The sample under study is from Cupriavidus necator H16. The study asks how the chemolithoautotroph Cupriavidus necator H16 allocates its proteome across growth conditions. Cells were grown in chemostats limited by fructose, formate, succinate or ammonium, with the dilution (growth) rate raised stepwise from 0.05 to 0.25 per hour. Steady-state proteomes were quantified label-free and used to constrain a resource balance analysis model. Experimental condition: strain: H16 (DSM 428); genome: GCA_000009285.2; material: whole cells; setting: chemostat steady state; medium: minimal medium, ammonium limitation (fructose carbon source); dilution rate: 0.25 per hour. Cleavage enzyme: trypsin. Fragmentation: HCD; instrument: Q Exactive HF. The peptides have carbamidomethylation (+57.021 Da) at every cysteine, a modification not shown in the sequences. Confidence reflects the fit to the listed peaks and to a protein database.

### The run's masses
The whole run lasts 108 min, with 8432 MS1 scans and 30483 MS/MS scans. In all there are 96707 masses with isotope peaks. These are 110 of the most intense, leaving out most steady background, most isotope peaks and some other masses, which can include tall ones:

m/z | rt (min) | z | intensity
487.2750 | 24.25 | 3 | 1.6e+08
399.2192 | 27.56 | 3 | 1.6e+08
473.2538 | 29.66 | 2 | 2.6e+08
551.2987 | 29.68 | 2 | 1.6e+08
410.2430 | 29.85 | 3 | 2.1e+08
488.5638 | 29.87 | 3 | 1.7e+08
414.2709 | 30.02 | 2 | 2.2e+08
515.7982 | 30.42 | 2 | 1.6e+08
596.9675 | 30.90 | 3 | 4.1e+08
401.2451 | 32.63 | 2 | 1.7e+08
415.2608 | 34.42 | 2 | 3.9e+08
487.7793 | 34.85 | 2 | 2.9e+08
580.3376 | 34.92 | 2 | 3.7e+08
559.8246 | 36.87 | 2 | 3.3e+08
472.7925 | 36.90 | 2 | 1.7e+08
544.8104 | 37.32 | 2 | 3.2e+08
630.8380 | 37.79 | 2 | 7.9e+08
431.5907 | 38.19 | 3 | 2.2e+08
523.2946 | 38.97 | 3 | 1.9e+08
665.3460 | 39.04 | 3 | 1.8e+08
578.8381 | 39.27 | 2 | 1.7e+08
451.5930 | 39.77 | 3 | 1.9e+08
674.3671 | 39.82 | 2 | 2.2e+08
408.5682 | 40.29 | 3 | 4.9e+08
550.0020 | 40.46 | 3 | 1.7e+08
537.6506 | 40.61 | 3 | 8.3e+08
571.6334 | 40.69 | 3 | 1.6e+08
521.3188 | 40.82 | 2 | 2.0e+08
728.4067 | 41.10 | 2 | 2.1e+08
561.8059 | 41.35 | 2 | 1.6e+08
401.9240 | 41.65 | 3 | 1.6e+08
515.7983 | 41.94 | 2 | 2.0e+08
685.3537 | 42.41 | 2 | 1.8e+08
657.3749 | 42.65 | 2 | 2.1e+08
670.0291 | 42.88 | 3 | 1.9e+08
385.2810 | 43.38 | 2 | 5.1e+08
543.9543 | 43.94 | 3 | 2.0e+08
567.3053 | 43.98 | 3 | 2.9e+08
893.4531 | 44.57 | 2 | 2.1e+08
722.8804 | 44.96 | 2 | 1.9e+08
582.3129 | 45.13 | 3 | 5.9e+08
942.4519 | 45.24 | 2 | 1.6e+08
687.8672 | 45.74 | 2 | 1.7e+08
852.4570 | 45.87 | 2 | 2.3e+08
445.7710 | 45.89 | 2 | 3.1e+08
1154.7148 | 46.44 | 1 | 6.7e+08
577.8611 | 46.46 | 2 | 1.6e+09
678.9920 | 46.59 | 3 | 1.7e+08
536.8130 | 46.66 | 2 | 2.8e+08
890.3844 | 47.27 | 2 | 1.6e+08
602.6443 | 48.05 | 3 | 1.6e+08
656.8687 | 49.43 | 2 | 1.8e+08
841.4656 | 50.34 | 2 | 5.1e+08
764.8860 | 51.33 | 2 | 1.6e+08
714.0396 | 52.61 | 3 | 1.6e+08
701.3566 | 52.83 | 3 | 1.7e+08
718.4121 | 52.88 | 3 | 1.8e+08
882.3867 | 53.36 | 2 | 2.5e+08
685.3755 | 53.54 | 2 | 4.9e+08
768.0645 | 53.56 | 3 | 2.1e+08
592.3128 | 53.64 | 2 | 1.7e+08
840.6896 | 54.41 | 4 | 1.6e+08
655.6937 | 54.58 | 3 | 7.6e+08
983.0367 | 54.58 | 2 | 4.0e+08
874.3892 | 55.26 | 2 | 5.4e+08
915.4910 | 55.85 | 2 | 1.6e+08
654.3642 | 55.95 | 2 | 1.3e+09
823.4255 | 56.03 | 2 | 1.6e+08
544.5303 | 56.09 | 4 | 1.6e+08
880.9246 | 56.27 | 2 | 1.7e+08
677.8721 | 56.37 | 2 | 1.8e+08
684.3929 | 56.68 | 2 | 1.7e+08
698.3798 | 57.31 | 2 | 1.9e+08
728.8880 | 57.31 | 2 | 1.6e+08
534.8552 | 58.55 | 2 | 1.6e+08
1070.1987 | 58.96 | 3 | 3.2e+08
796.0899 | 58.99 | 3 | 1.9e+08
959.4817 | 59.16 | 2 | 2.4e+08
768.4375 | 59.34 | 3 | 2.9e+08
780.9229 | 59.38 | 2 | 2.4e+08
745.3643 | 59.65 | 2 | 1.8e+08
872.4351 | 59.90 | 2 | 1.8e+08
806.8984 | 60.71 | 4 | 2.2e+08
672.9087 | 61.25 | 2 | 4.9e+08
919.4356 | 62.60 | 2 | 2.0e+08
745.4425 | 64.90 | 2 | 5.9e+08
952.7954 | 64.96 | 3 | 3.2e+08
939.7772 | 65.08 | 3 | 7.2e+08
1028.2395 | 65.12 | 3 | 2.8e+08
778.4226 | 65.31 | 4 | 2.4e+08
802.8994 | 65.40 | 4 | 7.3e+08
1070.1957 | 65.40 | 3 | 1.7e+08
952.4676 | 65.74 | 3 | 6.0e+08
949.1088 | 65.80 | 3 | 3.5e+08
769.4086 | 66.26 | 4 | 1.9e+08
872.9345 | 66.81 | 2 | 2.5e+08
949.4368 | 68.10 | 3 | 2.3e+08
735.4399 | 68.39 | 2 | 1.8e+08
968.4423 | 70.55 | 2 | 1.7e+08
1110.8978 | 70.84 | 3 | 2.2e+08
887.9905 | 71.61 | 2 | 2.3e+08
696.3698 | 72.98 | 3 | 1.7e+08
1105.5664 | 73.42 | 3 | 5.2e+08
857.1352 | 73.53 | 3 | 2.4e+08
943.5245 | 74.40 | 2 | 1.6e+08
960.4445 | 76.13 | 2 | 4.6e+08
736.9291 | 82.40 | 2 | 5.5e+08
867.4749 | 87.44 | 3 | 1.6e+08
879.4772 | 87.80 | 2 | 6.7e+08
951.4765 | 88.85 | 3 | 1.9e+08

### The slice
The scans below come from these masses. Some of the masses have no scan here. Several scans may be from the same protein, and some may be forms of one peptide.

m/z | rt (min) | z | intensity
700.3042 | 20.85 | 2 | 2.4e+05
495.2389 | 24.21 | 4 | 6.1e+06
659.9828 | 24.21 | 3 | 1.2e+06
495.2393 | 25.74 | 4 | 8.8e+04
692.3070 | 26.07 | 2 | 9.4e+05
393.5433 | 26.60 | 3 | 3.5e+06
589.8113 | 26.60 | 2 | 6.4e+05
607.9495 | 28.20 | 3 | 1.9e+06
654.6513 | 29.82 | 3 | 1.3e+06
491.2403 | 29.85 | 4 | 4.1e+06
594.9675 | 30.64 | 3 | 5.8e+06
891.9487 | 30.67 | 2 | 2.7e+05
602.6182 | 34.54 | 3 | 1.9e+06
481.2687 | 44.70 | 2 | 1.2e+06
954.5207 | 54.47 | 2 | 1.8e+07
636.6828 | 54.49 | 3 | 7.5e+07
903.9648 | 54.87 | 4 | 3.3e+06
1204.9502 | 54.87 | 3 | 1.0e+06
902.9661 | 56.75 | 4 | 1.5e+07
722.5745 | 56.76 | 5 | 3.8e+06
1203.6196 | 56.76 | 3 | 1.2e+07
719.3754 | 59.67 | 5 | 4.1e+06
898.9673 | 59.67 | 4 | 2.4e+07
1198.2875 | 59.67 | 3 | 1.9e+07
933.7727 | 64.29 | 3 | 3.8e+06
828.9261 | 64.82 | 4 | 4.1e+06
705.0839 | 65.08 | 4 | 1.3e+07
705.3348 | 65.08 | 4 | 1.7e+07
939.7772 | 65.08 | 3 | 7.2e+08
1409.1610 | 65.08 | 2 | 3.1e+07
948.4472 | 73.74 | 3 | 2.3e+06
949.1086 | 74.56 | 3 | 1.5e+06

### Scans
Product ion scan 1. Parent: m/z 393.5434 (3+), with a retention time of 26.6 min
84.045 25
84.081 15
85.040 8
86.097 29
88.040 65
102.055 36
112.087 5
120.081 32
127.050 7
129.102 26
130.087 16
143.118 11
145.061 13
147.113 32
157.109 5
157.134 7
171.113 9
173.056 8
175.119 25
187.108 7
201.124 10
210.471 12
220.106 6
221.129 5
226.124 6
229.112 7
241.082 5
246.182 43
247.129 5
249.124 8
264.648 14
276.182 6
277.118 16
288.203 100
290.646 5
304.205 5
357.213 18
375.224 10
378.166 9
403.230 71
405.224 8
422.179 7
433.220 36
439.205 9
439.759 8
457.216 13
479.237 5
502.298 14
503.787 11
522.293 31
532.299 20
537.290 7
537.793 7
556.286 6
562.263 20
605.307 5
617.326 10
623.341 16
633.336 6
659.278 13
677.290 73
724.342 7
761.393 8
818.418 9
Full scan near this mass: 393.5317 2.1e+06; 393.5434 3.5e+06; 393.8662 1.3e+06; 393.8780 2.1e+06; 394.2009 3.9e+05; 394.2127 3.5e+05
Candidates:
#1 DGQRVTFEVK, 0.99
Ions assigned: {"a1+": 88.04, "y2+": 246.18, "immonium E": 102.06, "y1+": 147.11, "immonium F": 120.08, "y4+": 522.29, "y1-H2O+": 129.10, "immonium E-H2O": 84.05, "y9++": 532.30, "y3-H2O+": 357.21, "y5+": 623.34, "y1-NH3+": 130.09, "immonium K-NH3": 84.08, "a2+": 145.06, "b4+": 457.22, "y8++": 503.79, "y3+": 375.22, "b4-H2O+": 439.21, "internal TFE": 378.17, "b2+": 173.06, "y7++": 439.76, "b4++": 229.11, "b5+": 556.29, "b4-H2O++": 220.11, "immonium R-NH3": 112.09}
Apparently also in the isolation window: RFEEDVDIR, charge 3, m/z 393.53; its peaks: y1+ 175.12, y2+ 288.20, y3+ 403.23, b3+ 433.22, y4+ 502.30, b4+ 562.26, y5+ 617.33, b5+ 677.29

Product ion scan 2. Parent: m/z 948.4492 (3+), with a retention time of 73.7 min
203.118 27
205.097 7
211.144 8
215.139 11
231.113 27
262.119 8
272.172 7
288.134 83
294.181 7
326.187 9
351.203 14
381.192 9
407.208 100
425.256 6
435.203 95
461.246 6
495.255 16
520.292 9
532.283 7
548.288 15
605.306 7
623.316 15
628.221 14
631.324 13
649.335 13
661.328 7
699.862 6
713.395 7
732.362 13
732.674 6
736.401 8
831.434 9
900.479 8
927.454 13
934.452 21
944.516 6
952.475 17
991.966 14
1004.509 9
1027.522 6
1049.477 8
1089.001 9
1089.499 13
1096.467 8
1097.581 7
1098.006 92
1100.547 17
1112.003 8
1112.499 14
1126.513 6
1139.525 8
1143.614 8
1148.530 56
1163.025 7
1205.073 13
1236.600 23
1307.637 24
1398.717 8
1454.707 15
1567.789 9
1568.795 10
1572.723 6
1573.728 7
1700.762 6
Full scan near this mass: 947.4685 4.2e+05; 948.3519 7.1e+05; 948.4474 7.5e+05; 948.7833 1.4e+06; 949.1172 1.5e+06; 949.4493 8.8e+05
Candidates:
#1 [Delta:H(2)C(2)]-GFGFITPDDGGADLFAHFSEIQGSGFK, 0.90
Ions assigned: {"a4+": 407.21, "b4+": 435.20, "y21++": 1098.01, "b3+": 288.13, "y22++": 1148.53, "a2+": 203.12, "b2+": 231.11, "y12+": 1307.64, "y11+": 1236.60, "y18++": 934.45, "y9+": 952.48, "y5+": 495.26, "b5+": 548.29, "y13+": 1454.71, "y6+": 623.32, "y19++": 991.97, "y3+": 351.20, "y23++": 1205.07, "b6-H2O+": 631.32, "y21-NH3++": 1089.50, "b6+": 649.34, "internal IT": 215.14, "y14+ 13C": 1568.80, "y14+": 1567.79, "a5+": 520.29, "y21-H2O++": 1089.00, "y7+": 736.40, "y22-H2O++": 1139.53, "y20++": 1049.48, "internal FG": 205.10, "y6-H2O+": 605.31, "y2+": 294.18}

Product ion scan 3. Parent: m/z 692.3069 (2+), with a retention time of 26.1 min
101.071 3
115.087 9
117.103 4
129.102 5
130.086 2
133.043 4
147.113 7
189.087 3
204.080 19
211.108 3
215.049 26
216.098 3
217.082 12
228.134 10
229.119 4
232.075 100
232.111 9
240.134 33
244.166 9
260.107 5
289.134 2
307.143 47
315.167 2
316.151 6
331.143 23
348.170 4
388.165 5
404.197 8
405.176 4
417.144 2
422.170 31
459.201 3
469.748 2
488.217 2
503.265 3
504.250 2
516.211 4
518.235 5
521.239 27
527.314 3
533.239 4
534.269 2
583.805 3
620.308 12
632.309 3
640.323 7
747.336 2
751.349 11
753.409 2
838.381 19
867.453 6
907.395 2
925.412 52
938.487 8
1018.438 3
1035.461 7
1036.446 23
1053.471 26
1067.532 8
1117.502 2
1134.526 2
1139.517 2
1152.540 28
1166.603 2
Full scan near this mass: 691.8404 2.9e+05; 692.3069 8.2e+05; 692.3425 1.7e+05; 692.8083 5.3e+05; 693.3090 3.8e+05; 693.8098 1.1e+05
Candidates:
#1 ACVQSSMVVDCK, 0.99
Ions assigned: {"b2+": 232.08, "y8+": 925.41, "y2+": 307.14, "y3+": 422.17, "y10+": 1152.54, "y4+": 521.24, "y9+": 1053.47, "b3+": 331.14, "y9-NH3+": 1036.45, "y7+": 838.38, "a2+": 204.08, "y5+": 620.31, "y6+": 751.35, "internal VQ": 228.13, "internal CV-CO": 232.11, "y1+": 147.11, "y9-H2O+": 1035.46, "internal CV": 260.11, "y1-H2O+": 129.10, "y9-H2O++": 518.24, "internal CVQ": 388.17, "immonium C(cam)": 133.04, "b4+": 459.20, "immonium Q": 101.07, "internal QS": 216.10, "y8-H2O+": 907.40, "y1-NH3+": 130.09, "y10-H2O+": 1134.53, "internal VQS": 315.17, "y2-H2O+": 289.13}
Apparently also in the isolation window: TDVEANLHVCPK, charge 2, m/z 691.84; its peaks: b2+ 217.08, y2+ 244.17, b3+ 316.15, y3+ 404.20, y4+ 503.27, y5+ 640.32, y6+ 753.41, y7+ 867.45, y8+ 938.49, y9+ 1067.53, b10+ 1139.52, y10+ 1166.60

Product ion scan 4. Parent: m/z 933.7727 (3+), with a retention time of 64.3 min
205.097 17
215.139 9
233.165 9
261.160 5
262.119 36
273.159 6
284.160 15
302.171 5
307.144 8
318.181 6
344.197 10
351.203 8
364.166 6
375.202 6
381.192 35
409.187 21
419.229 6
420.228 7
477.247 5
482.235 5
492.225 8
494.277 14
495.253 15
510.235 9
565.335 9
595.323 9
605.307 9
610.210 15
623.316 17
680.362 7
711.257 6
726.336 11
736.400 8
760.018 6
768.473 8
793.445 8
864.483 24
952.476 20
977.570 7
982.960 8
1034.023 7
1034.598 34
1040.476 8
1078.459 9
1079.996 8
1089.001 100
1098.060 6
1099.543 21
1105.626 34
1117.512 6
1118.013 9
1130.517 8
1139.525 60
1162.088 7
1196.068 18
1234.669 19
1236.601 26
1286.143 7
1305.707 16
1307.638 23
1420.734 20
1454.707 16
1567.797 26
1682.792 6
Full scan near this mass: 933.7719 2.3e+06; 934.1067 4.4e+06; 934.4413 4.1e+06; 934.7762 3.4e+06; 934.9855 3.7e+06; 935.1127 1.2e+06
Against scan 2, the neutral mass is about 44.03 Da lighter. The peaks in common include scan 2's y3+, y5+, y7+, y9+, y11+, y12+, y13+ and y14+.
Candidates:
#1 GFGFITPDD[Dehydrated]GGADLFAHFSEIQGSGFK, 0.50
#2 GFGFITPDDGGAD[Dehydrated]LFAHFSEIQGSGFK, 0.30
#3 something else, 0.20
Ions assigned under the best match: {"b21++": 1089.00, "y22++": 1139.53, "b3+": 262.12, "a4+": 381.19, "y14+": 1567.80, "y11+": 1236.60, "y12+": 1307.64, "b4+": 409.19, "y10+": 1099.54, "y9+": 952.48, "y23++": 1196.07, "b2+": 205.10, "b6+": 623.32, "y13+": 1454.71, "y5+": 495.25, "internal IT": 215.14, "b6-H2O+": 605.31, "a6+": 595.32, "internal FI-CO": 233.17, "y7+": 736.40, "y20++": 1040.48, "b21-H2O++": 1080.00, "y22-H2O++": 1130.52, "y3+": 351.20, "y19++": 982.96, "y4-H2O+": 420.23, "internal GFI": 318.18, "internal GFIT": 419.23, "internal FI": 261.16, "y5-H2O+": 477.25}

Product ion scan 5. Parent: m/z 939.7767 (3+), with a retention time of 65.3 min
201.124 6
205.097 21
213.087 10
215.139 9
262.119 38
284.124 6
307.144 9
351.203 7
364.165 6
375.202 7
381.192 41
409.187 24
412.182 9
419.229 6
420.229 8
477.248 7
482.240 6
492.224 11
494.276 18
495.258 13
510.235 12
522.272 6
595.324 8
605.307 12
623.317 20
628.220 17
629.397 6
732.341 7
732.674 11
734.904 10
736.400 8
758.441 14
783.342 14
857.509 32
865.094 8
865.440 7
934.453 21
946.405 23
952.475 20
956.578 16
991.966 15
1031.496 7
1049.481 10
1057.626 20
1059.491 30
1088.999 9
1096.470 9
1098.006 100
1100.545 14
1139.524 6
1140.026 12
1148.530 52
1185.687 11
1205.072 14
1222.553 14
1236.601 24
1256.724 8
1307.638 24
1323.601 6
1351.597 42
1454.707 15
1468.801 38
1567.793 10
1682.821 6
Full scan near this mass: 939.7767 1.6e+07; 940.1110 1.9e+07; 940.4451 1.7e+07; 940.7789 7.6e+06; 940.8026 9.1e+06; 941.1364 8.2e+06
Compared with scan 2, this peptide measures about 26.02 Da lighter. The peaks in common include that scan's y12+, y13+, y14+, y18++, y19++, y20++, y22++ and y23++. Shifted by that mass: scan 2's b2+ to 205.10, b3+ to 262.12, b4+ to 409.19, b5+ to 522.27, b6+ to 623.32.
Candidates:
#1 GFGFITPDDGGADLFAHFSEIQGSGFK, 0.99
Ions assigned: {"b21++": 1098.01, "y22++": 1148.53, "a4+": 381.19, "b3+": 262.12, "y11+": 1236.60, "y12+": 1307.64, "b4+": 409.19, "b2+": 205.10, "y18++": 934.45, "y9+": 952.48, "b6+": 623.32, "a5+": 494.28, "y13+": 1454.71, "y19++": 991.97, "y23++": 1205.07, "y5+": 495.26, "y22-NH3++": 1140.03, "b6-H2O+": 605.31, "y20++": 1049.48, "y14+": 1567.79, "internal PD": 213.09, "b21-H2O++": 1089.00, "internal IT": 215.14, "y7+": 736.40, "a6+": 595.32, "y4-H2O+": 420.23, "y5-H2O+": 477.25, "y8+": 865.44, "y3+": 351.20, "y22-H2O++": 1139.52, "b5+": 522.27, "internal GFIT": 419.23, "y15+": 1682.82}

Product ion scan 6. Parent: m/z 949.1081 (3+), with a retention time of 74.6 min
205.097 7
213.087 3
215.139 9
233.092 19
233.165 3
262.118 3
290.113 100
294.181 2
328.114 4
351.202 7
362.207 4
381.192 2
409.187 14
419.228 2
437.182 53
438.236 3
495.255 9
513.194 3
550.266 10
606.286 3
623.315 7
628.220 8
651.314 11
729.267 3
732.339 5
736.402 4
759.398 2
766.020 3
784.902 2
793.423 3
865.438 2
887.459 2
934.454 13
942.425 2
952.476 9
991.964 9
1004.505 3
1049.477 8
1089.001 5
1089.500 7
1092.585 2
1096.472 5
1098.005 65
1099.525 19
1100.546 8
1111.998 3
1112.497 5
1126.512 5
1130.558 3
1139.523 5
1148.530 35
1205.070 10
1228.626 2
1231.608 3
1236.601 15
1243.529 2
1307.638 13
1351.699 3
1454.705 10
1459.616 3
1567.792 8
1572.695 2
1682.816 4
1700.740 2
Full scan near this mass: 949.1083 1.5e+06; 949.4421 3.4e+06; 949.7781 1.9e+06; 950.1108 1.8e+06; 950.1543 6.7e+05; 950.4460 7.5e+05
Compared with scan 5, this peptide measures about 27.99 Da heavier. Recurring here: scan 5's y13+, y14+, y15+, y18++, y19++, y20++, y22++ and y23++. Shifted by that mass: that scan's b2+ to 233.09, b3+ to 290.11, b4+ to 437.18, b5+ to 550.27, b6+ to 651.31.
Candidates:
#1 [Formyl]-GFGFITPDDGGADLFAHFSEIQGSGFK, 0.90
Ions assigned: {"b3+": 290.11, "y21++": 1098.01, "b4+": 437.18, "y22++": 1148.53, "b2+": 233.09, "y11+": 1236.60, "a4+": 409.19, "y12+": 1307.64, "y18++": 934.45, "b6+": 651.31, "y13+": 1454.71, "b5+": 550.27, "y23++": 1205.07, "y9+": 952.48, "y5+": 495.26, "y19++": 991.96, "internal IT": 215.14, "y14+": 1567.79, "y20++": 1049.48, "y21-NH3++": 1089.50, "y6+": 623.32, "a2+": 205.10, "y3+": 351.20, "b21++ 13C": 1112.50, "y21-H2O++": 1089.00, "y22-H2O++": 1139.52, "y7+": 736.40, "internal FIT": 362.21, "internal PDD": 328.11, "y15+": 1682.82, "y6-NH3+": 606.29, "b21++": 1112.00, "internal PD": 213.09, "internal PDDGGA": 513.19, "y4+": 438.24, "a3+": 262.12, "y2+": 294.18, "y8+": 865.44, "internal GFIT": 419.23}

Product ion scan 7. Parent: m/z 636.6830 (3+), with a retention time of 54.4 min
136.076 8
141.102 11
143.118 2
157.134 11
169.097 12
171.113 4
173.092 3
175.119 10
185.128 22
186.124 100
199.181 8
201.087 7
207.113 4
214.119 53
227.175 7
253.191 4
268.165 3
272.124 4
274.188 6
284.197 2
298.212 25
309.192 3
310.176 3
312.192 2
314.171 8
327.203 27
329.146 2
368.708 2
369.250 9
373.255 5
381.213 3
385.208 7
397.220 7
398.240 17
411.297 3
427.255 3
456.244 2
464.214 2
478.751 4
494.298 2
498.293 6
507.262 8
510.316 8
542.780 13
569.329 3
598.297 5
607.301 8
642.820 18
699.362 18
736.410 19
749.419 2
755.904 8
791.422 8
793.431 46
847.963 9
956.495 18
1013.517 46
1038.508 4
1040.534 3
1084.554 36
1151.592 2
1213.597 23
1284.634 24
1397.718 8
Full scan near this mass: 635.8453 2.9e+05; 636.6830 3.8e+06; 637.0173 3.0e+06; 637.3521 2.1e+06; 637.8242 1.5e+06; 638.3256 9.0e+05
Candidates:
#1 NVLAILAEAGYGPEHVVR, 0.99
Ions assigned: {"a2+": 186.12, "b2+": 214.12, "y7+": 793.43, "y9+": 1013.52, "y10+": 1084.55, "b3+": 327.20, "internal LAI": 298.21, "y12+": 1284.63, "y11+": 1213.60, "internal LA": 185.13, "y6+": 736.41, "y13++": 699.36, "y8+": 956.50, "y12++": 642.82, "b4+": 398.24, "y10++": 542.78, "internal LA-CO": 157.13, "y1+": 175.12, "internal AILA": 369.25, "y16++": 847.96, "y13+": 1397.72, "y11++": 607.30, "internal IL-CO": 199.18, "y4+": 510.32, "y15++": 791.42, "internal LAE": 314.17, "immonium Y": 136.08, "y14++": 755.90, "y9++": 507.26, "internal AE": 201.09, "internal LAEA": 385.21, "internal IL": 227.18, "y7++": 397.22, "y2+": 274.19, "y11-H2O++": 598.30, "y3+": 373.26, "y8++": 478.75, "internal AEA": 272.12, "b3-NH3+": 310.18, "internal LAIL": 411.30, "internal AE-CO": 173.09, "internal ILAE": 427.26, "b4-NH3+": 381.21, "b3-H2O+": 309.19, "y6++": 368.71, "b5-NH3+": 494.30, "internal AEAG": 329.15, "internal VLA": 284.20}

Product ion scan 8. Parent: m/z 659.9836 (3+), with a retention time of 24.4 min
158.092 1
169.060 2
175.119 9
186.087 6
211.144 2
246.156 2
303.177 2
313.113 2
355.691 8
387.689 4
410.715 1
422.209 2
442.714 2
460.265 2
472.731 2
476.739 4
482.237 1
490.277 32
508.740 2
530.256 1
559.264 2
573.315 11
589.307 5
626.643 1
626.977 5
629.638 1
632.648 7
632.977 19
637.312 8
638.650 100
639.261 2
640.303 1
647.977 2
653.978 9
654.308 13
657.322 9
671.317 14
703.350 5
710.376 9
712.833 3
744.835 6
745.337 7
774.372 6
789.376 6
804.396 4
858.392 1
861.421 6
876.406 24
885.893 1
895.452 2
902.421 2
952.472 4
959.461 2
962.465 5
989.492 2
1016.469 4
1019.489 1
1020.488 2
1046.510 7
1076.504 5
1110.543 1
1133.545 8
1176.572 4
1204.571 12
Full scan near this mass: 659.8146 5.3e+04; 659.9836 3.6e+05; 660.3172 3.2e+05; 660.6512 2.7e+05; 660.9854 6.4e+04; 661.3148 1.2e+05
Candidates:
#1 RFGVEGGTGTGGQHM[Oxidation]PFAR, 0.99
Ions assigned: {"prec-CH4SO+++": 638.65, "y4+": 490.28, "b14++": 671.32, "prec-NH3+++": 654.31, "b13+": 1204.57, "y5-CH4SO+": 573.32, "prec-H2O+++": 653.98, "y1+": 175.12, "y6-CH4SO+": 710.38, "y6-CH4SO++": 355.69, "y5+": 637.31, "b15++ 13C": 745.34, "b15++": 744.84, "b9+": 861.42, "y6+": 774.37, "b7+": 703.35, "b12+": 1076.50, "b5+": 589.31, "b10+": 962.47, "a13+": 1176.57, "b8+": 804.40, "y6++": 387.69, "y9-CH4SO++": 476.74, "y9+": 1016.47, "y9-CH4SO+": 952.47, "y8-CH4SO+": 895.45, "b4+": 460.27, "y2+": 246.16, "y7+": 902.42, "y10++": 559.26, "b9-H2O++": 422.21, "b11+ 13C": 1020.49, "b10-H2O++": 472.73, "y9++": 508.74, "b11+": 1019.49, "y1-NH3+": 158.09, "y11-CH4SO+": 1110.54}

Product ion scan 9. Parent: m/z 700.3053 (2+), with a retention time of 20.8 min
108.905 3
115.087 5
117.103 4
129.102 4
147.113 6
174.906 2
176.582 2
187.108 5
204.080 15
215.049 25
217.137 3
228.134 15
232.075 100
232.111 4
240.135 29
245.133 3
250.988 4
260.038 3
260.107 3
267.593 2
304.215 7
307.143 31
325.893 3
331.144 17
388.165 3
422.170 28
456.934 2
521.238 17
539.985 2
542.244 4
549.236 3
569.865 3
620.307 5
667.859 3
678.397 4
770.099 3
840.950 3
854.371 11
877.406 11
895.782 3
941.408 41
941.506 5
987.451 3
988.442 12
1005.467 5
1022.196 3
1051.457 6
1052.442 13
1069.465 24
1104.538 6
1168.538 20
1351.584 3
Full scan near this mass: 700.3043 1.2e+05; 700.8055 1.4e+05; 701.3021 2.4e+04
Against scan 3, the neutral mass is about 16.00 Da heavier. The peaks in common include scan 3's b2+, b3+, y1+, y2+, y3+, y4+ and y5+. Moved by the same mass: that scan's y7+ to 854.37, y8+ to 941.41, y9+ to 1069.47, y10+ to 1168.54.
Candidates:
#1 ACVQSSM[Oxidation]VVDCK, 0.99
Ions assigned: {"b2+": 232.08, "y8+": 941.41, "y2+": 307.14, "y3+": 422.17, "y9+": 1069.47, "y10+": 1168.54, "b3+": 331.14, "y4+": 521.24, "a2+": 204.08, "internal VQ": 228.13, "y9-NH3+": 1052.44, "y8-CH4SO+": 877.41, "y7+": 854.37, "y1+": 147.11, "y10-CH4SO+": 1104.54, "y9-H2O+": 1051.46, "y5+": 620.31, "y9-CH4SO+": 1005.47, "internal CV-CO": 232.11, "y1-H2O+": 129.10, "internal CV": 260.11, "internal CVQ": 388.17}

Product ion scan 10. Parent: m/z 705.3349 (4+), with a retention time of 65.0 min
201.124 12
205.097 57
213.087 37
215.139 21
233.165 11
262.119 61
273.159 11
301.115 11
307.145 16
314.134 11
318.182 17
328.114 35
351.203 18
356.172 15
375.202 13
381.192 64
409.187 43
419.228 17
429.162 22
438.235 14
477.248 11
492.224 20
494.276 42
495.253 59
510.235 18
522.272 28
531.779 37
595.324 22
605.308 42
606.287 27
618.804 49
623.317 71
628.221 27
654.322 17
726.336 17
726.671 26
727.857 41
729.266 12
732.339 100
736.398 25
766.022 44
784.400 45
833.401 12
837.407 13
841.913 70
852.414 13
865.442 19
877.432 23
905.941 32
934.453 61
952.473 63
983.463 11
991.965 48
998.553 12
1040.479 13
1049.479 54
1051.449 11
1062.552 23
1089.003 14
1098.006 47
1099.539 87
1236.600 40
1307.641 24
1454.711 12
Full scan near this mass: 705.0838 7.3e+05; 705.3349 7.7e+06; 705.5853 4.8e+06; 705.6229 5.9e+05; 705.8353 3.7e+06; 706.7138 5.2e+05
Candidates:
#1 GFGFITPDDGGADLFAHFSEIQGSGFK isolated at M+1, 0.99
Ions assigned: {"y21+++": 732.34, "y10+": 1099.54, "b6+": 623.32, "y15++": 841.91, "a4+": 381.19, "y9+": 952.47, "b3+": 262.12, "y18++": 934.45, "y5+": 495.25, "b2+": 205.10, "y20++": 1049.48, "y11++": 618.80, "y19++": 991.97, "b21++": 1098.01, "y14++": 784.40, "y22+++": 766.02, "b4+": 409.19, "b6-H2O+": 605.31, "a5+": 494.28, "y13++": 727.86, "y11+": 1236.60, "internal PD": 213.09, "internal PDD": 328.11, "y17++": 905.94, "b5+": 522.27, "y6-NH3+": 606.29, "y7+": 736.40, "y12+": 1307.64, "y16++": 877.43, "internal TPDD": 429.16, "a6+": 595.32, "internal IT": 215.14, "y8+": 865.44, "y3+": 351.20, "internal GFIT": 419.23, "y12++": 654.32, "internal GFI": 318.18, "internal FAH": 356.17, "y4+": 438.24, "b21-H2O++": 1089.00, "y20-H2O++": 1040.48, "y15-NH3++": 833.40, "y13+": 1454.71, "y5-H2O+": 477.25, "internal TPD": 314.13, "internal DGGA": 301.12}

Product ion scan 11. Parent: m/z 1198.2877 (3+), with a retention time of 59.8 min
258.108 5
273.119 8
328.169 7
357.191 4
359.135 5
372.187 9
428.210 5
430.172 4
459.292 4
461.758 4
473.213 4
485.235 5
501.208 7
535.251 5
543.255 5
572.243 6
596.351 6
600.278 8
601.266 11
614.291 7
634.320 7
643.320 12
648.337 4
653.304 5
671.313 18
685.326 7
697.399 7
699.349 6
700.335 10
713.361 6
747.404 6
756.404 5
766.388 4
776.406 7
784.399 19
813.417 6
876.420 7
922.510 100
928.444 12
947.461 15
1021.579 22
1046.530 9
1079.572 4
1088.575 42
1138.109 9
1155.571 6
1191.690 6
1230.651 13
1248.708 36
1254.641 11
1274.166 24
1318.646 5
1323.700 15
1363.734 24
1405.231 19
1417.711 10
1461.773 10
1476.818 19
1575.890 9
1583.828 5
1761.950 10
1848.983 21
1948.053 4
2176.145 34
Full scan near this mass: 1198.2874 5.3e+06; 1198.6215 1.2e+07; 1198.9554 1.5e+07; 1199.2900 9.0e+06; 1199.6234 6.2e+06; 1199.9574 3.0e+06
Candidates:
#1 AVAADGWLYVSGQVPMVSGEVIDGGIVPQTHQAIK, 0.99
Ions assigned: {"y8+": 922.51, "y21++": 1088.58, "y12+": 1248.71, "y21+": 2176.15, "y25++": 1274.17, "y13+": 1363.73, "y9+": 1021.58, "y18+": 1848.98, "y27++": 1405.23, "b8+": 784.40, "y14+": 1476.82, "b7+": 671.31, "b9+": 947.46, "y26++": 1323.70, "y24++": 1230.65, "a7+": 643.32, "internal PMVSGE": 601.27, "y17+": 1761.95, "y28++": 1461.77, "b14+": 1417.71, "internal VSGQ": 372.19, "y22++": 1138.11, "b10+": 1046.53, "y15+": 1575.89, "internal SGQ": 273.12, "internal VPM": 328.17, "y6+": 697.40, "y5+": 596.35, "y11+": 1191.69, "b5+": 428.21, "a8+": 756.40, "b6+": 485.24, "internal AAD": 258.11, "b13+": 1318.65, "internal DGW": 359.14, "b7-H2O+": 653.30, "y4+": 459.29, "y19+": 1948.05, "internal ADGW": 430.17, "y8++": 461.76, "internal GWL": 357.19, "b8-H2O+": 766.39, "y21-H2O++": 1079.57}

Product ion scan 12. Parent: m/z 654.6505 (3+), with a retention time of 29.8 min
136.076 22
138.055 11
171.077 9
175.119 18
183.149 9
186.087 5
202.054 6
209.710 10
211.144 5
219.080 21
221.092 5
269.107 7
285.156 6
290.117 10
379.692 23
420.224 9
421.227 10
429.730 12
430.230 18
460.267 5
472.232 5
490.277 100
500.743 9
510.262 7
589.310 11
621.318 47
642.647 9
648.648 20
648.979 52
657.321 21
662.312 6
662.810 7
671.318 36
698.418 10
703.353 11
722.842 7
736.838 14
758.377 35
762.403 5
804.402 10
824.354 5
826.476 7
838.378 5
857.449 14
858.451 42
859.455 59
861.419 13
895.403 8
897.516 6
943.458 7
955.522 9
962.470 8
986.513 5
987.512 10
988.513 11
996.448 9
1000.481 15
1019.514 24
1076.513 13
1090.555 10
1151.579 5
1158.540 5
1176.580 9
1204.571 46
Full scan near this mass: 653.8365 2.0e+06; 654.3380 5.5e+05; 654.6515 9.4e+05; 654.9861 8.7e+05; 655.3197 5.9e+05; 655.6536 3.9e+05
Compared with scan 8, this peptide measures about 16.00 Da lighter. Recurring here: that scan's b8+, b9+, b10+, b12+, b13+, b14++, y1+ and y4+. Moved by the same mass, divided by the ion's charge: scan 8's b15++ to 736.84, y5+ to 621.32, y6+ to 758.38, y6++ to 379.69, y9+ to 1000.48.
Candidates:
#1 RFGVEGGTGTGGQHMPFAR, 0.99
Ions assigned: {"y4+": 490.28, "prec-NH3+++": 648.98, "y5+": 621.32, "b13+": 1204.57, "b14++": 671.32, "y6+": 758.38, "y6++": 379.69, "prec-H2O+++": 648.65, "y1+": 175.12, "y9+": 1000.48, "b15++": 736.84, "b12+": 1076.51, "b9+": 861.42, "b7+": 703.35, "b5+": 589.31, "b8+": 804.40, "a13+": 1176.58, "y9++": 500.74, "b10+": 962.47, "b14-NH3++": 662.81, "y8+": 943.46, "internal HM": 269.11, "b14-H2O++": 662.31, "internal GQ": 186.09, "b4+": 460.27, "y11+": 1158.54, "y8++": 472.23}

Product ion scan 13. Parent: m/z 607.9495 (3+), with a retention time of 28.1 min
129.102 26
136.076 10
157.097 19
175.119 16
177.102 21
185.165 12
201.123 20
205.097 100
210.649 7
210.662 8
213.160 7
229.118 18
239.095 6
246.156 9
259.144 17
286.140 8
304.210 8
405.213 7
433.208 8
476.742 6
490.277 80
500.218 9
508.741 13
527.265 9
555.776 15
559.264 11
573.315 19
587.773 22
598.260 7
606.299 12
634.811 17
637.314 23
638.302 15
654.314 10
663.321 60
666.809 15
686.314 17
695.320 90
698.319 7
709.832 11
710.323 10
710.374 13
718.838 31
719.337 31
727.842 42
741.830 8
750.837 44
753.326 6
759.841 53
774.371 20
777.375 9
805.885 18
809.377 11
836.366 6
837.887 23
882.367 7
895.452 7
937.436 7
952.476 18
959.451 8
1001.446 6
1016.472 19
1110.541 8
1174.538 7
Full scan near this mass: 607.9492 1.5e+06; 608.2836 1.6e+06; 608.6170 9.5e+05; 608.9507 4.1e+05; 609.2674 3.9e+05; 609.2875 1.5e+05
Against scan 8, this peptide measures about 156.10 Da lighter. Shared peaks include scan 8's y1+, y2+, y4+, y5+, y6+, y9+, y9++ and y10++. Moved by the same mass: that scan's b5+ to 433.21 (b4+ here).
Candidates:
#1 FGVEGGTGTGGQHM[Oxidation]PFAR, 0.99
Ions assigned: {"b2+": 205.10, "y14++": 695.32, "y4+": 490.28, "y14-CH4SO++": 663.32, "y15++": 759.84, "y15-H2O++": 750.84, "y15-CH4SO++": 727.84, "internal GV-CO": 129.10, "y17++": 837.89, "y5+": 637.31, "y11++": 587.77, "a2+": 177.10, "internal VE-CO": 201.12, "y6+": 774.37, "y5-CH4SO+": 573.32, "y9+": 1016.47, "internal GV": 157.10, "internal VE": 229.12, "y17-CH4SO++": 805.89, "y9-CH4SO+": 952.48, "y13-CH4SO++": 634.81, "y14-H2O++": 686.31, "y1+": 175.12, "y13++": 666.81, "y11-CH4SO++": 555.78, "y12++": 638.30, "y6-CH4SO+": 710.37, "y9++": 508.74, "y12-CH4SO++": 606.30, "y16++": 809.38, "y10++": 559.26, "y2+": 246.16, "y16-CH4SO++": 777.38, "y10-CH4SO++": 527.27, "internal GVE": 286.14, "y11-CH4SO+": 1110.54, "b4+": 433.21, "y8+": 959.45, "a4+": 405.21, "y11+": 1174.54, "y8-CH4SO+": 895.45, "y9-CH4SO++": 476.74}

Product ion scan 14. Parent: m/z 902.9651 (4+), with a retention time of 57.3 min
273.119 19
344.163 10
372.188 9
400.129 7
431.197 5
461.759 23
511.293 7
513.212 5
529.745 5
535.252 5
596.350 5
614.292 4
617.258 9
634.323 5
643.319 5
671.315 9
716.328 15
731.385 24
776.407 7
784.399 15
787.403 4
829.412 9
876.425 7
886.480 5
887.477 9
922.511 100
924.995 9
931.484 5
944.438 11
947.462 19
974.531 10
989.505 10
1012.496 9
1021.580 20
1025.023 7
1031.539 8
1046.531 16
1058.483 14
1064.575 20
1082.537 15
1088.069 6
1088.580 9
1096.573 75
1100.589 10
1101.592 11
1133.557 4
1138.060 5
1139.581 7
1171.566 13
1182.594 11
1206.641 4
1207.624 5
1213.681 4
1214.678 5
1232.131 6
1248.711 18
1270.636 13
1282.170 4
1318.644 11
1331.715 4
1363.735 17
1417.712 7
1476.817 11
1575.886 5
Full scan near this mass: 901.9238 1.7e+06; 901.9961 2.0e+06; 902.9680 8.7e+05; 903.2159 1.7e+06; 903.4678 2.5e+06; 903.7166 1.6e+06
Relative to scan 11, this peptide measures about 15.99 Da heavier. The peaks in common include that scan's y5+, y8+, y8++, y9+, y12+, y13+, y14+ and y15+. Moved by the same mass, divided by the ion's charge: that scan's y21++ to 1096.57, y25++ to 1282.17.
Candidates:
#1 AVAADGWLYVSGQVPM[Oxidation]VSGEVIDGGIVPQTHQAIK, 0.90
Ions assigned: {"y8+": 922.51, "y21++": 1096.57, "y21+++": 731.39, "y8++": 461.76, "y9+": 1021.58, "y21-CH4SO++": 1064.58, "b9+": 947.46, "internal SGQ": 273.12, "y12+": 1248.71, "y13+": 1363.74, "b10+": 1046.53, "b8+": 784.40, "b13+": 1318.64, "y14+": 1476.82, "internal VPM[Oxidation]": 344.16, "y19++": 974.53, "b7+": 671.32, "y18++": 925.00, "internal VSGQ": 372.19, "internal PM[Oxidation]VSGE": 617.26, "b14+": 1417.71, "y9++": 511.29, "y21-NH3++": 1088.07, "y5+": 596.35, "a7+": 643.32, "y15+": 1575.89, "internal PM[Oxidation]VS": 431.20, "y25++": 1282.17, "b11+": 1133.56}

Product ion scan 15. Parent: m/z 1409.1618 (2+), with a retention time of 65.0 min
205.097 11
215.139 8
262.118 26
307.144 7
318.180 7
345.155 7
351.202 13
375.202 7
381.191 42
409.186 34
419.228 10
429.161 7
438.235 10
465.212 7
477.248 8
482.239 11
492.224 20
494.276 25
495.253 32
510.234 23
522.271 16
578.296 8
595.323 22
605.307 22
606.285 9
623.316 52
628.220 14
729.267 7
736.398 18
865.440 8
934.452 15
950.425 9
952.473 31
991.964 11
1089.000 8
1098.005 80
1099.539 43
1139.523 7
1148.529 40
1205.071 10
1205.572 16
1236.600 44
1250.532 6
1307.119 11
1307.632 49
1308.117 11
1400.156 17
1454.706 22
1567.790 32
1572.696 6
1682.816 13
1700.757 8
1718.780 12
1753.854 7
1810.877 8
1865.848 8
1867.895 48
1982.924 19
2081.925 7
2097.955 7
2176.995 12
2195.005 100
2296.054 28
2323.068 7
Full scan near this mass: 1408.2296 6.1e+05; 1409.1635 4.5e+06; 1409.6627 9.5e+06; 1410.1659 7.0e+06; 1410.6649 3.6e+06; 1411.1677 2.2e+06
Same neutral mass as scan 5, at another charge and at about the same time. Recurring here: scan 5's y12+, y13+, y14+, y15+, y18++, y19++, y22++ and y23++.
Candidates:
#1 GFGFITPDDGGADLFAHFSEIQGSGFK, 0.99
Ions assigned: {"b21+": 2195.01, "b21++": 1098.01, "b6+": 623.32, "y12+": 1307.63, "y18+": 1867.90, "y11+": 1236.60, "y10+": 1099.54, "a4+": 381.19, "y22++": 1148.53, "b4+": 409.19, "y5+": 495.25, "y14+": 1567.79, "y9+": 952.47, "y22+": 2296.05, "b3+": 262.12, "a5+": 494.28, "y13+": 1454.71, "a6+": 595.32, "b6-H2O+": 605.31, "y19+": 1982.92, "y7+": 736.40, "prec-H2O++": 1400.16, "b5+": 522.27, "y23++ 13C": 1205.57, "y18++": 934.45, "y15+": 1682.82, "y3+": 351.20, "b17+": 1718.78, "b21-H2O+": 2177.00, "b2+": 205.10, "y19++": 991.96, "y25++": 1307.12, "y4+": 438.24, "internal GFIT": 419.23, "y23++": 1205.07, "y6-NH3+": 606.29, "b9+": 950.43, "y8+": 865.44, "b17-H2O+": 1700.76, "y5-H2O+": 477.25, "y17+": 1810.88, "b21-H2O++": 1089.00, "internal IT": 215.14, "b18+": 1865.85, "internal TPDD": 429.16, "internal GFI": 318.18, "b20+": 2081.93, "b22+": 2323.07, "y20+": 2097.96, "y16+": 1753.85, "y22-H2O++": 1139.52, "b13+": 1250.53}

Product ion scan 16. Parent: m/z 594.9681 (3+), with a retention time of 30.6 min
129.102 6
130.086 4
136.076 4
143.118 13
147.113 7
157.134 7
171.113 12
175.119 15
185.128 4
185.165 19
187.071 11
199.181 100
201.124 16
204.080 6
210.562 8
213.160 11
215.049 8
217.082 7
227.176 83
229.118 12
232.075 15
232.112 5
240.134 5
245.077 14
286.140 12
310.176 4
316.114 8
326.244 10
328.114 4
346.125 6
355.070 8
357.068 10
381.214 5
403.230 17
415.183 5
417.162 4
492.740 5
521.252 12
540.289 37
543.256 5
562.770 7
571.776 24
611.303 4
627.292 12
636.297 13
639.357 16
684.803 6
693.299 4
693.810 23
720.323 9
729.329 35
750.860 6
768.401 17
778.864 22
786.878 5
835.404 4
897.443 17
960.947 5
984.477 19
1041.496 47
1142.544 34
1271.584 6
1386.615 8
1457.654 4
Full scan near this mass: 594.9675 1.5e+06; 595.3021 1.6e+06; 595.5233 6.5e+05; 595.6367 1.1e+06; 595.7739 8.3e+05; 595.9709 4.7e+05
Candidates:
#1 ILVADETGSEEVHVER, 0.99
Ions assigned: {"a2+": 199.18, "b2+": 227.18, "y9+": 1041.50, "y4+": 540.29, "y13++": 729.33, "y10+": 1142.54, "y10++": 571.78, "y12++": 693.81, "y14++": 778.86, "internal LV-CO": 185.17, "y8+": 984.48, "y6+": 768.40, "y7+": 897.44, "y3+": 403.23, "internal EV-CO": 201.12, "y5+": 639.36, "y1+": 175.12, "internal DE": 245.08, "internal VA-CO": 143.12, "y11++": 636.30, "y11-H2O++": 627.29, "internal EV": 229.12, "internal VAD": 286.14, "y9++": 521.25, "internal VA": 171.11, "internal LV": 213.16, "internal AD": 187.07, "b3+": 326.24, "y13-H2O++": 720.32, "internal ADE": 316.11, "y12+": 1386.62, "y10-H2O++": 562.77, "internal SE": 217.08, "internal DET": 346.13, "y12-H2O++": 684.80, "y11+": 1271.58, "y8++": 492.74, "internal VADE": 415.18, "y13+": 1457.65, "y15++": 835.40, "internal ADET": 417.16, "internal DET-H2O": 328.11}

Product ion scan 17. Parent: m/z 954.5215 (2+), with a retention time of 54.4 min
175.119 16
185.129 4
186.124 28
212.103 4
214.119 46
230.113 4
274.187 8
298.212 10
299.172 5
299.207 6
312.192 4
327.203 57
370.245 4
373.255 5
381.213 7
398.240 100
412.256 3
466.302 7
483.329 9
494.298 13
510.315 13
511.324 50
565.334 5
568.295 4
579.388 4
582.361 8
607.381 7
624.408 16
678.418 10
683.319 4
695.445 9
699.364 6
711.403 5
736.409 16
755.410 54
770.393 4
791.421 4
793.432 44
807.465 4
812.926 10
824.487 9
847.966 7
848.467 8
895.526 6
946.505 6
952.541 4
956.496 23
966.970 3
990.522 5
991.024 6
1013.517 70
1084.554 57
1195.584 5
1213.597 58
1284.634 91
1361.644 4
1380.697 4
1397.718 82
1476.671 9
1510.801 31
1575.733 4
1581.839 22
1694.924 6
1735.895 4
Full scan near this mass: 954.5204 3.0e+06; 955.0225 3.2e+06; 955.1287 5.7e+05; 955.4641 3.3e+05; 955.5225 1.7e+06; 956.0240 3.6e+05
The same neutral mass as scan 7, at another charge and at about the same time. Recurring here: that scan's y9+, y10+, y11+, y12+, y13+, y13++, y15++ and y16++.
Candidates:
#1 NVLAILAEAGYGPEHVVR, 0.99
Ions assigned: {"b4+": 398.24, "y12+": 1284.63, "y13+": 1397.72, "y9+": 1013.52, "y11+": 1213.60, "b3+": 327.20, "y10+": 1084.55, "b5+": 511.32, "b2+": 214.12, "y7+": 793.43, "y14+": 1510.80, "a2+": 186.12, "y8+": 956.50, "y15+": 1581.84, "b6+": 624.41, "y1+": 175.12, "y6+": 736.41, "b5-NH3+": 494.30, "y4+": 510.32, "b7-NH3+": 678.42, "internal LAI": 298.21, "a5+": 483.33, "b8+": 824.49, "b7+": 695.45, "y16++ 13C": 848.47, "y2+": 274.19, "y16++": 847.97, "b6-NH3+": 607.38, "b4-NH3+": 381.21, "b9+": 895.53, "y16+": 1694.92, "a3+": 299.21, "y13++": 699.36, "y11-H2O+": 1195.58, "y3+": 373.26, "y15++": 791.42, "internal LA": 185.13, "b10+": 952.54, "a4+": 370.25, "b8-NH3+": 807.47}

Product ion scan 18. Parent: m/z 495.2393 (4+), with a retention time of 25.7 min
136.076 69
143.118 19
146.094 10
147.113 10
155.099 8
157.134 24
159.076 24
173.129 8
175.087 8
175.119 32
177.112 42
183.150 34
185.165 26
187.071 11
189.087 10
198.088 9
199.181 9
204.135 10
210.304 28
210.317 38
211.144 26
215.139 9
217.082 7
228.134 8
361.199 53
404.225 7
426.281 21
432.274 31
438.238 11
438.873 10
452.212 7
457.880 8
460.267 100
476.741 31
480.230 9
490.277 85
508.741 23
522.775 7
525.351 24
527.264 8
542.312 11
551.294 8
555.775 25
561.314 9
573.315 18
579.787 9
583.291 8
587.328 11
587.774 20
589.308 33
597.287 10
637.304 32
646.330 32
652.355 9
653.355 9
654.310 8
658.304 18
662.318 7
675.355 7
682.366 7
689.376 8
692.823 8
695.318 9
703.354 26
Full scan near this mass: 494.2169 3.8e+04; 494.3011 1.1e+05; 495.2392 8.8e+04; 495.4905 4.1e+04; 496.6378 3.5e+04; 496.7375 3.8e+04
The same neutral mass as scan 8, at another charge. Recurring here: scan 8's b4+, b5+, b7+, y1+, y4+ and y9++.
Candidates:
#1 RFGVEGGTGTGGQHM[Oxidation]PFAR, 0.99
Ions assigned: {"b4+": 460.27, "y4+": 490.28, "b3+": 361.20, "b5+": 589.31, "b6+": 646.33, "y1+": 175.12, "a4+": 432.27, "y9-CH4SO++": 476.74, "b7+": 703.35, "y11-CH4SO++": 555.78, "y9++": 508.74, "y11++": 587.77, "y5-CH4SO+": 573.32, "y13-NH3++": 658.30, "y8++": 480.23, "a5+": 561.31, "y14++": 695.32, "a7+": 675.36, "b14-H2O++": 662.32}

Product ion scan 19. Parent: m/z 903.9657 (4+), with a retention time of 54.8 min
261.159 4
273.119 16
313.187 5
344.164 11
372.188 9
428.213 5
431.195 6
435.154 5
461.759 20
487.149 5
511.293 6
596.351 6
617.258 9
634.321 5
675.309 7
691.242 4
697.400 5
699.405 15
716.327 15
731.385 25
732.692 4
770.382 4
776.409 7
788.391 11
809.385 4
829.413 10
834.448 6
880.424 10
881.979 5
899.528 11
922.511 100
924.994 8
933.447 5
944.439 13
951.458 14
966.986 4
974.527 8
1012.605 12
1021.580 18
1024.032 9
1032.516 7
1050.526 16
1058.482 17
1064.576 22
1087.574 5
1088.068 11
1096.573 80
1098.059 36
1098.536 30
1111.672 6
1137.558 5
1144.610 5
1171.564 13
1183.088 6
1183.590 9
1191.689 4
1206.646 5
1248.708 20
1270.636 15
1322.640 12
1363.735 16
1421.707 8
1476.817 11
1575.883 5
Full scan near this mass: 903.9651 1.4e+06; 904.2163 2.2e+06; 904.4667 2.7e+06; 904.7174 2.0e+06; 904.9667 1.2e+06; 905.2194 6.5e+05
Against scan 14, the neutral mass is about 4.00 Da heavier. Shared peaks include that scan's y12+, y13+, y14+, y15+, y18++, y19++, y21++ and y21+++. Shifted by that mass: that scan's b7+ to 675.31, b8+ to 788.39, b9+ to 951.46, b10+ to 1050.53, b11+ to 1137.56.
Candidates:
#1 AVAADGW[Trp->Kynurenin]LYVSGQVPM[Oxidation]VSGEVIDGGIVPQTHQAIK, 0.85
#2 something else, 0.15
Ions assigned: {"y8+": 922.51, "y21++": 1096.57, "y21+++": 731.39, "y21-CH4SO++": 1064.58, "y8++": 461.76, "y12+": 1248.71, "y9+": 1021.58, "b10+": 1050.53, "internal SGQ": 273.12, "y13+": 1363.74, "b9+": 951.46, "b13+": 1322.64, "b8+": 788.39, "y14+": 1476.82, "y21-NH3++": 1088.07, "internal VPM[Oxidation]": 344.16, "internal VSGQ": 372.19, "internal PM[Oxidation]VSGE": 617.26, "y18++": 924.99, "b14+": 1421.71, "y19++": 974.53, "b10-H2O+": 1032.52, "b7+": 675.31, "y9++": 511.29, "y5+": 596.35, "internal PM[Oxidation]VS": 431.20, "b9-H2O+": 933.45, "b5+": 428.21, "y21-H2O++": 1087.57, "y6+": 697.40, "y15+": 1575.88, "b4+": 313.19, "b11+": 1137.56, "y11+": 1191.69, "b8-H2O+": 770.38}

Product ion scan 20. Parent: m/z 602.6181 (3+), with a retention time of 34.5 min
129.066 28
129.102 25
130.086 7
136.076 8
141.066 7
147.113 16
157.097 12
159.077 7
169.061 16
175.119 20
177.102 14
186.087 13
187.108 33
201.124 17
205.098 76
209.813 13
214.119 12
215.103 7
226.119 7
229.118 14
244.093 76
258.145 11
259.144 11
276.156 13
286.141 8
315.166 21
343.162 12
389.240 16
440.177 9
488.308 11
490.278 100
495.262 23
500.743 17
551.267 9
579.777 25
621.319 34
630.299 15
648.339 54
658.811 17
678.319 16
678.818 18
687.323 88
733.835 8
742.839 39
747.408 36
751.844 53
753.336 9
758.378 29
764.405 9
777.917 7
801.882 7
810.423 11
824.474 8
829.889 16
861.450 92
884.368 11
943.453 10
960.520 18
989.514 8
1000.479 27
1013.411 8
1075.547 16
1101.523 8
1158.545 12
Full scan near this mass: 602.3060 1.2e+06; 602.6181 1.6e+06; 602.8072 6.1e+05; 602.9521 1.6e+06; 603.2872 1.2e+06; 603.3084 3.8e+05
Against scan 13, the neutral mass is about 15.99 Da lighter. Shared peaks include that scan's b2+, y1+ and y4+. Moved by the same mass, divided by the ion's charge: scan 13's y5+ to 621.32, y6+ to 758.38, y8+ to 943.45, y9+ to 1000.48, y9++ to 500.74.
Candidates:
#1 FGVEGGTGTGGQHMPFAR, 0.99
Ions assigned: {"y4+": 490.28, "y14++": 687.32, "b2+": 205.10, "y15++": 751.84, "y15-H2O++": 742.84, "y5+": 621.32, "y6+": 758.38, "y9+": 1000.48, "internal GV-CO": 129.10, "y11++": 579.78, "y1+": 175.12, "y14-H2O++ 13C": 678.82, "y13++": 658.81, "y9++": 500.74, "internal VE-CO": 201.12, "y17++": 829.89, "y14-H2O++": 678.32, "y12++": 630.30, "a2+": 177.10, "internal VE": 229.12, "internal GQ": 186.09, "y11+": 1158.55, "internal GV": 157.10, "y8+": 943.45, "y10++": 551.27, "y10+": 1101.52, "internal GVE": 286.14, "internal GT-H2O": 141.07, "internal GT": 159.08}
Apparently also in the isolation window: GADVNVCVLEK, charge 2, m/z 602.31; its peaks: b2+ 129.07, y1+ 147.11, b3+ 244.09, y2+ 276.16, b4+ 343.16, y3+ 389.24, y4+ 488.31, y5+ 648.34, y6+ 747.41, y7+ 861.45, y8+ 960.52, y9+ 1075.55

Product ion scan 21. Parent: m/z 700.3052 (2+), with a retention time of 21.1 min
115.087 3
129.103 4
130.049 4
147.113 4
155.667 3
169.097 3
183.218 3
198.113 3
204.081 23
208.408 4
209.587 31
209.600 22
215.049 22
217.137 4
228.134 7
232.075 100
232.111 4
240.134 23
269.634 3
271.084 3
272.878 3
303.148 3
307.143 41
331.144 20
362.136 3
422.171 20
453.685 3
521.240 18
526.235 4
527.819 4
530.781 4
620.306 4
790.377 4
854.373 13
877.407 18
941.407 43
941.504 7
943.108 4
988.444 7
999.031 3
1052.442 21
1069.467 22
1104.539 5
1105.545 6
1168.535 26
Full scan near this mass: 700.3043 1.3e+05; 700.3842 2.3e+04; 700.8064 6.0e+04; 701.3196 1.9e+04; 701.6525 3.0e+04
Same precursor as scan 9 and at about the same time. The peaks in common include scan 9's y2+, y3+, y4+, y5+, y7+, y8+, y9+ and y10+.
Candidates:
#1 ACVQSSM[Oxidation]VVDCK, 0.99
Ions assigned: {"b2+": 232.08, "y8+": 941.41, "y2+": 307.14, "y10+": 1168.54, "a2+": 204.08, "y9+": 1069.47, "y9-NH3+": 1052.44, "b3+": 331.14, "y3+": 422.17, "y4+": 521.24, "y8-CH4SO+": 877.41, "y7+": 854.37, "internal VQ": 228.13, "y10-CH4SO+ 13C": 1105.55, "y10-CH4SO+": 1104.54, "y1+": 147.11, "y7-CH4SO+": 790.38, "y9-H2O++": 526.24, "y5+": 620.31, "y1-H2O+": 129.10, "a3+": 303.15}

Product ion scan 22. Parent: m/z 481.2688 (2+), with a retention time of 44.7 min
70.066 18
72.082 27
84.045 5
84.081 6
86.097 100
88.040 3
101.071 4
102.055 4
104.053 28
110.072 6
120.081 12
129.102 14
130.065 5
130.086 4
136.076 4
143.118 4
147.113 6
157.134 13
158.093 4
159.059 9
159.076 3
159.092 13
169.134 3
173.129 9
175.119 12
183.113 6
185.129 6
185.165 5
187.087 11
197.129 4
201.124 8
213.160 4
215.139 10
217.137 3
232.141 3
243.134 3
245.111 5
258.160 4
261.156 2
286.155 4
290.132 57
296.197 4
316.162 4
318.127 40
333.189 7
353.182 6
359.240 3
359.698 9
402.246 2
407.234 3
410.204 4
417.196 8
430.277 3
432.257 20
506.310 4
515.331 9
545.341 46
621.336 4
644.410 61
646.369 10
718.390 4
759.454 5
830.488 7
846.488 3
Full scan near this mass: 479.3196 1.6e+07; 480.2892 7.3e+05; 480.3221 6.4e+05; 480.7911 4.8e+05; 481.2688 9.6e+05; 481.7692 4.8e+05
Candidates:
#1 MWVIVTGR, 0.99
Ions assigned: {"immonium L/I": 86.10, "y6+": 644.41, "a2+": 290.13, "y5+": 545.34, "b2+": 318.13, "immonium M": 104.05, "immonium V": 72.08, "y4+": 432.26, "immonium W": 159.09, "y1+": 175.12, "internal VT-CO": 173.13, "internal VT": 201.12, "b3+": 417.20, "y3+": 333.19, "y7+": 830.49, "internal VT-H2O": 183.11, "internal VI-CO": 185.17, "internal VI": 213.16, "internal WV-CO": 258.16, "y3-NH3+": 316.16, "internal WV": 286.16, "y1-NH3+": 158.09, "internal TG": 159.08, "y7-NH3++": 407.23, "y2+": 232.14}

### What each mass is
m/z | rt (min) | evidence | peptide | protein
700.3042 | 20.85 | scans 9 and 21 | ACVQSSM[Oxidation]VVDCK | Endoribonuclease (Q0K1X6)
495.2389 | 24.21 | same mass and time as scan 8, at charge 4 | RFGVEGGTGTGGQHM[Oxidation]PFAR | Endoribonuclease (Q0K1X6)
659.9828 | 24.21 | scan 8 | RFGVEGGTGTGGQHM[Oxidation]PFAR | Endoribonuclease (Q0K1X6)
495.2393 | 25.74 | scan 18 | RFGVEGGTGTGGQHM[Oxidation]PFAR | Endoribonuclease (Q0K1X6)
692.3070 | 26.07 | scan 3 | ACVQSSMVVDCK | Endoribonuclease (Q0K1X6)
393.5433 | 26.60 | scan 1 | DGQRVTFEVK | Cold shock-like protein CspA (Q0K5B6)
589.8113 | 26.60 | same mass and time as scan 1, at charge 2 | DGQRVTFEVK | Cold shock-like protein CspA (Q0K5B6)
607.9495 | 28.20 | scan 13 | FGVEGGTGTGGQHM[Oxidation]PFAR | Endoribonuclease (Q0K1X6)
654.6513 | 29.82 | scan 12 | RFGVEGGTGTGGQHMPFAR | Endoribonuclease (Q0K1X6)
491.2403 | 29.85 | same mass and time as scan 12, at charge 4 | RFGVEGGTGTGGQHMPFAR | Endoribonuclease (Q0K1X6)
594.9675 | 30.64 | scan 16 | ILVADETGSEEVHVER | DUF2314 domain-containing protein (Q0K5V5)
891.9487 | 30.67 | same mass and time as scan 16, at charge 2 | ILVADETGSEEVHVER | DUF2314 domain-containing protein (Q0K5V5)
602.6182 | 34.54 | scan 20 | FGVEGGTGTGGQHMPFAR | Endoribonuclease (Q0K1X6)
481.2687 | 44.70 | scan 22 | MWVIVTGR | DUF2314 domain-containing protein (Q0K5V5)
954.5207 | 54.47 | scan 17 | NVLAILAEAGYGPEHVVR | Endoribonuclease (Q0K1X6)
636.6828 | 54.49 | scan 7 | NVLAILAEAGYGPEHVVR | Endoribonuclease (Q0K1X6)
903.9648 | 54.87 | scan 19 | AVAADGW[Trp->Kynurenin]LYVSGQVPM[Oxidation]VSGEVIDGGIVPQTHQAIK | Endoribonuclease (Q0K1X6)
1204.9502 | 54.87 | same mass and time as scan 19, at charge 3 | AVAADGW[Trp->Kynurenin]LYVSGQVPM[Oxidation]VSGEVIDGGIVPQTHQAIK | Endoribonuclease (Q0K1X6)
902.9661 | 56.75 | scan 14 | AVAADGWLYVSGQVPM[Oxidation]VSGEVIDGGIVPQTHQAIK | Endoribonuclease (Q0K1X6)
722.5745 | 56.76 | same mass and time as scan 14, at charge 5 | AVAADGWLYVSGQVPM[Oxidation]VSGEVIDGGIVPQTHQAIK | Endoribonuclease (Q0K1X6)
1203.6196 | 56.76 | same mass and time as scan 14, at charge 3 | AVAADGWLYVSGQVPM[Oxidation]VSGEVIDGGIVPQTHQAIK | Endoribonuclease (Q0K1X6)
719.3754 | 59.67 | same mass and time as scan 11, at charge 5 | AVAADGWLYVSGQVPMVSGEVIDGGIVPQTHQAIK | Endoribonuclease (Q0K1X6)
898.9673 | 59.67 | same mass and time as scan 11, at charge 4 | AVAADGWLYVSGQVPMVSGEVIDGGIVPQTHQAIK | Endoribonuclease (Q0K1X6)
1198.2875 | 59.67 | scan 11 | AVAADGWLYVSGQVPMVSGEVIDGGIVPQTHQAIK | Endoribonuclease (Q0K1X6)
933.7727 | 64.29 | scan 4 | GFGFITPDD[Dehydrated]GGADLFAHFSEIQGSGFK (uncertain) | Cold shock-like protein CspA (Q0K5B6), if the peptide is right
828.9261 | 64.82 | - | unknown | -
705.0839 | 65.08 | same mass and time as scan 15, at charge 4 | GFGFITPDDGGADLFAHFSEIQGSGFK | Cold shock-like protein CspA (Q0K5B6)
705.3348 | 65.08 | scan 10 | GFGFITPDDGGADLFAHFSEIQGSGFK isolated at M+1 | Cold shock-like protein CspA (Q0K5B6)
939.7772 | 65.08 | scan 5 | GFGFITPDDGGADLFAHFSEIQGSGFK | Cold shock-like protein CspA (Q0K5B6)
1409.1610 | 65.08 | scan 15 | GFGFITPDDGGADLFAHFSEIQGSGFK | Cold shock-like protein CspA (Q0K5B6)
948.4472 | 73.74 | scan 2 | [Delta:H(2)C(2)]-GFGFITPDDGGADLFAHFSEIQGSGFK | Cold shock-like protein CspA (Q0K5B6)
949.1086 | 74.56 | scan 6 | [Formyl]-GFGFITPDDGGADLFAHFSEIQGSGFK | Cold shock-like protein CspA (Q0K5B6)

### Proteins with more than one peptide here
- Scans 1, 2, 5, 6, 10 and 15: 2 peptides of Cold shock-like protein CspA (H16_B0002, Q0K5B6). These scans cover residues 14-40 and 44-53 of its 67 residues. Scan 4 may belong here too.
- Scans 3, 7, 8, 9, 11, 12, 13, 14, 17, 18, 19, 20 and 21: 5 peptides of Endoribonuclease (H16_B1208, Q0K1X6). These scans cover residues 5-76 and 106-117 of its 130 residues.
- Scans 16 and 22: 2 peptides of DUF2314 domain-containing protein (H16_A3557, Q0K5V5). These scans cover residues 52-75 of its 118 residues.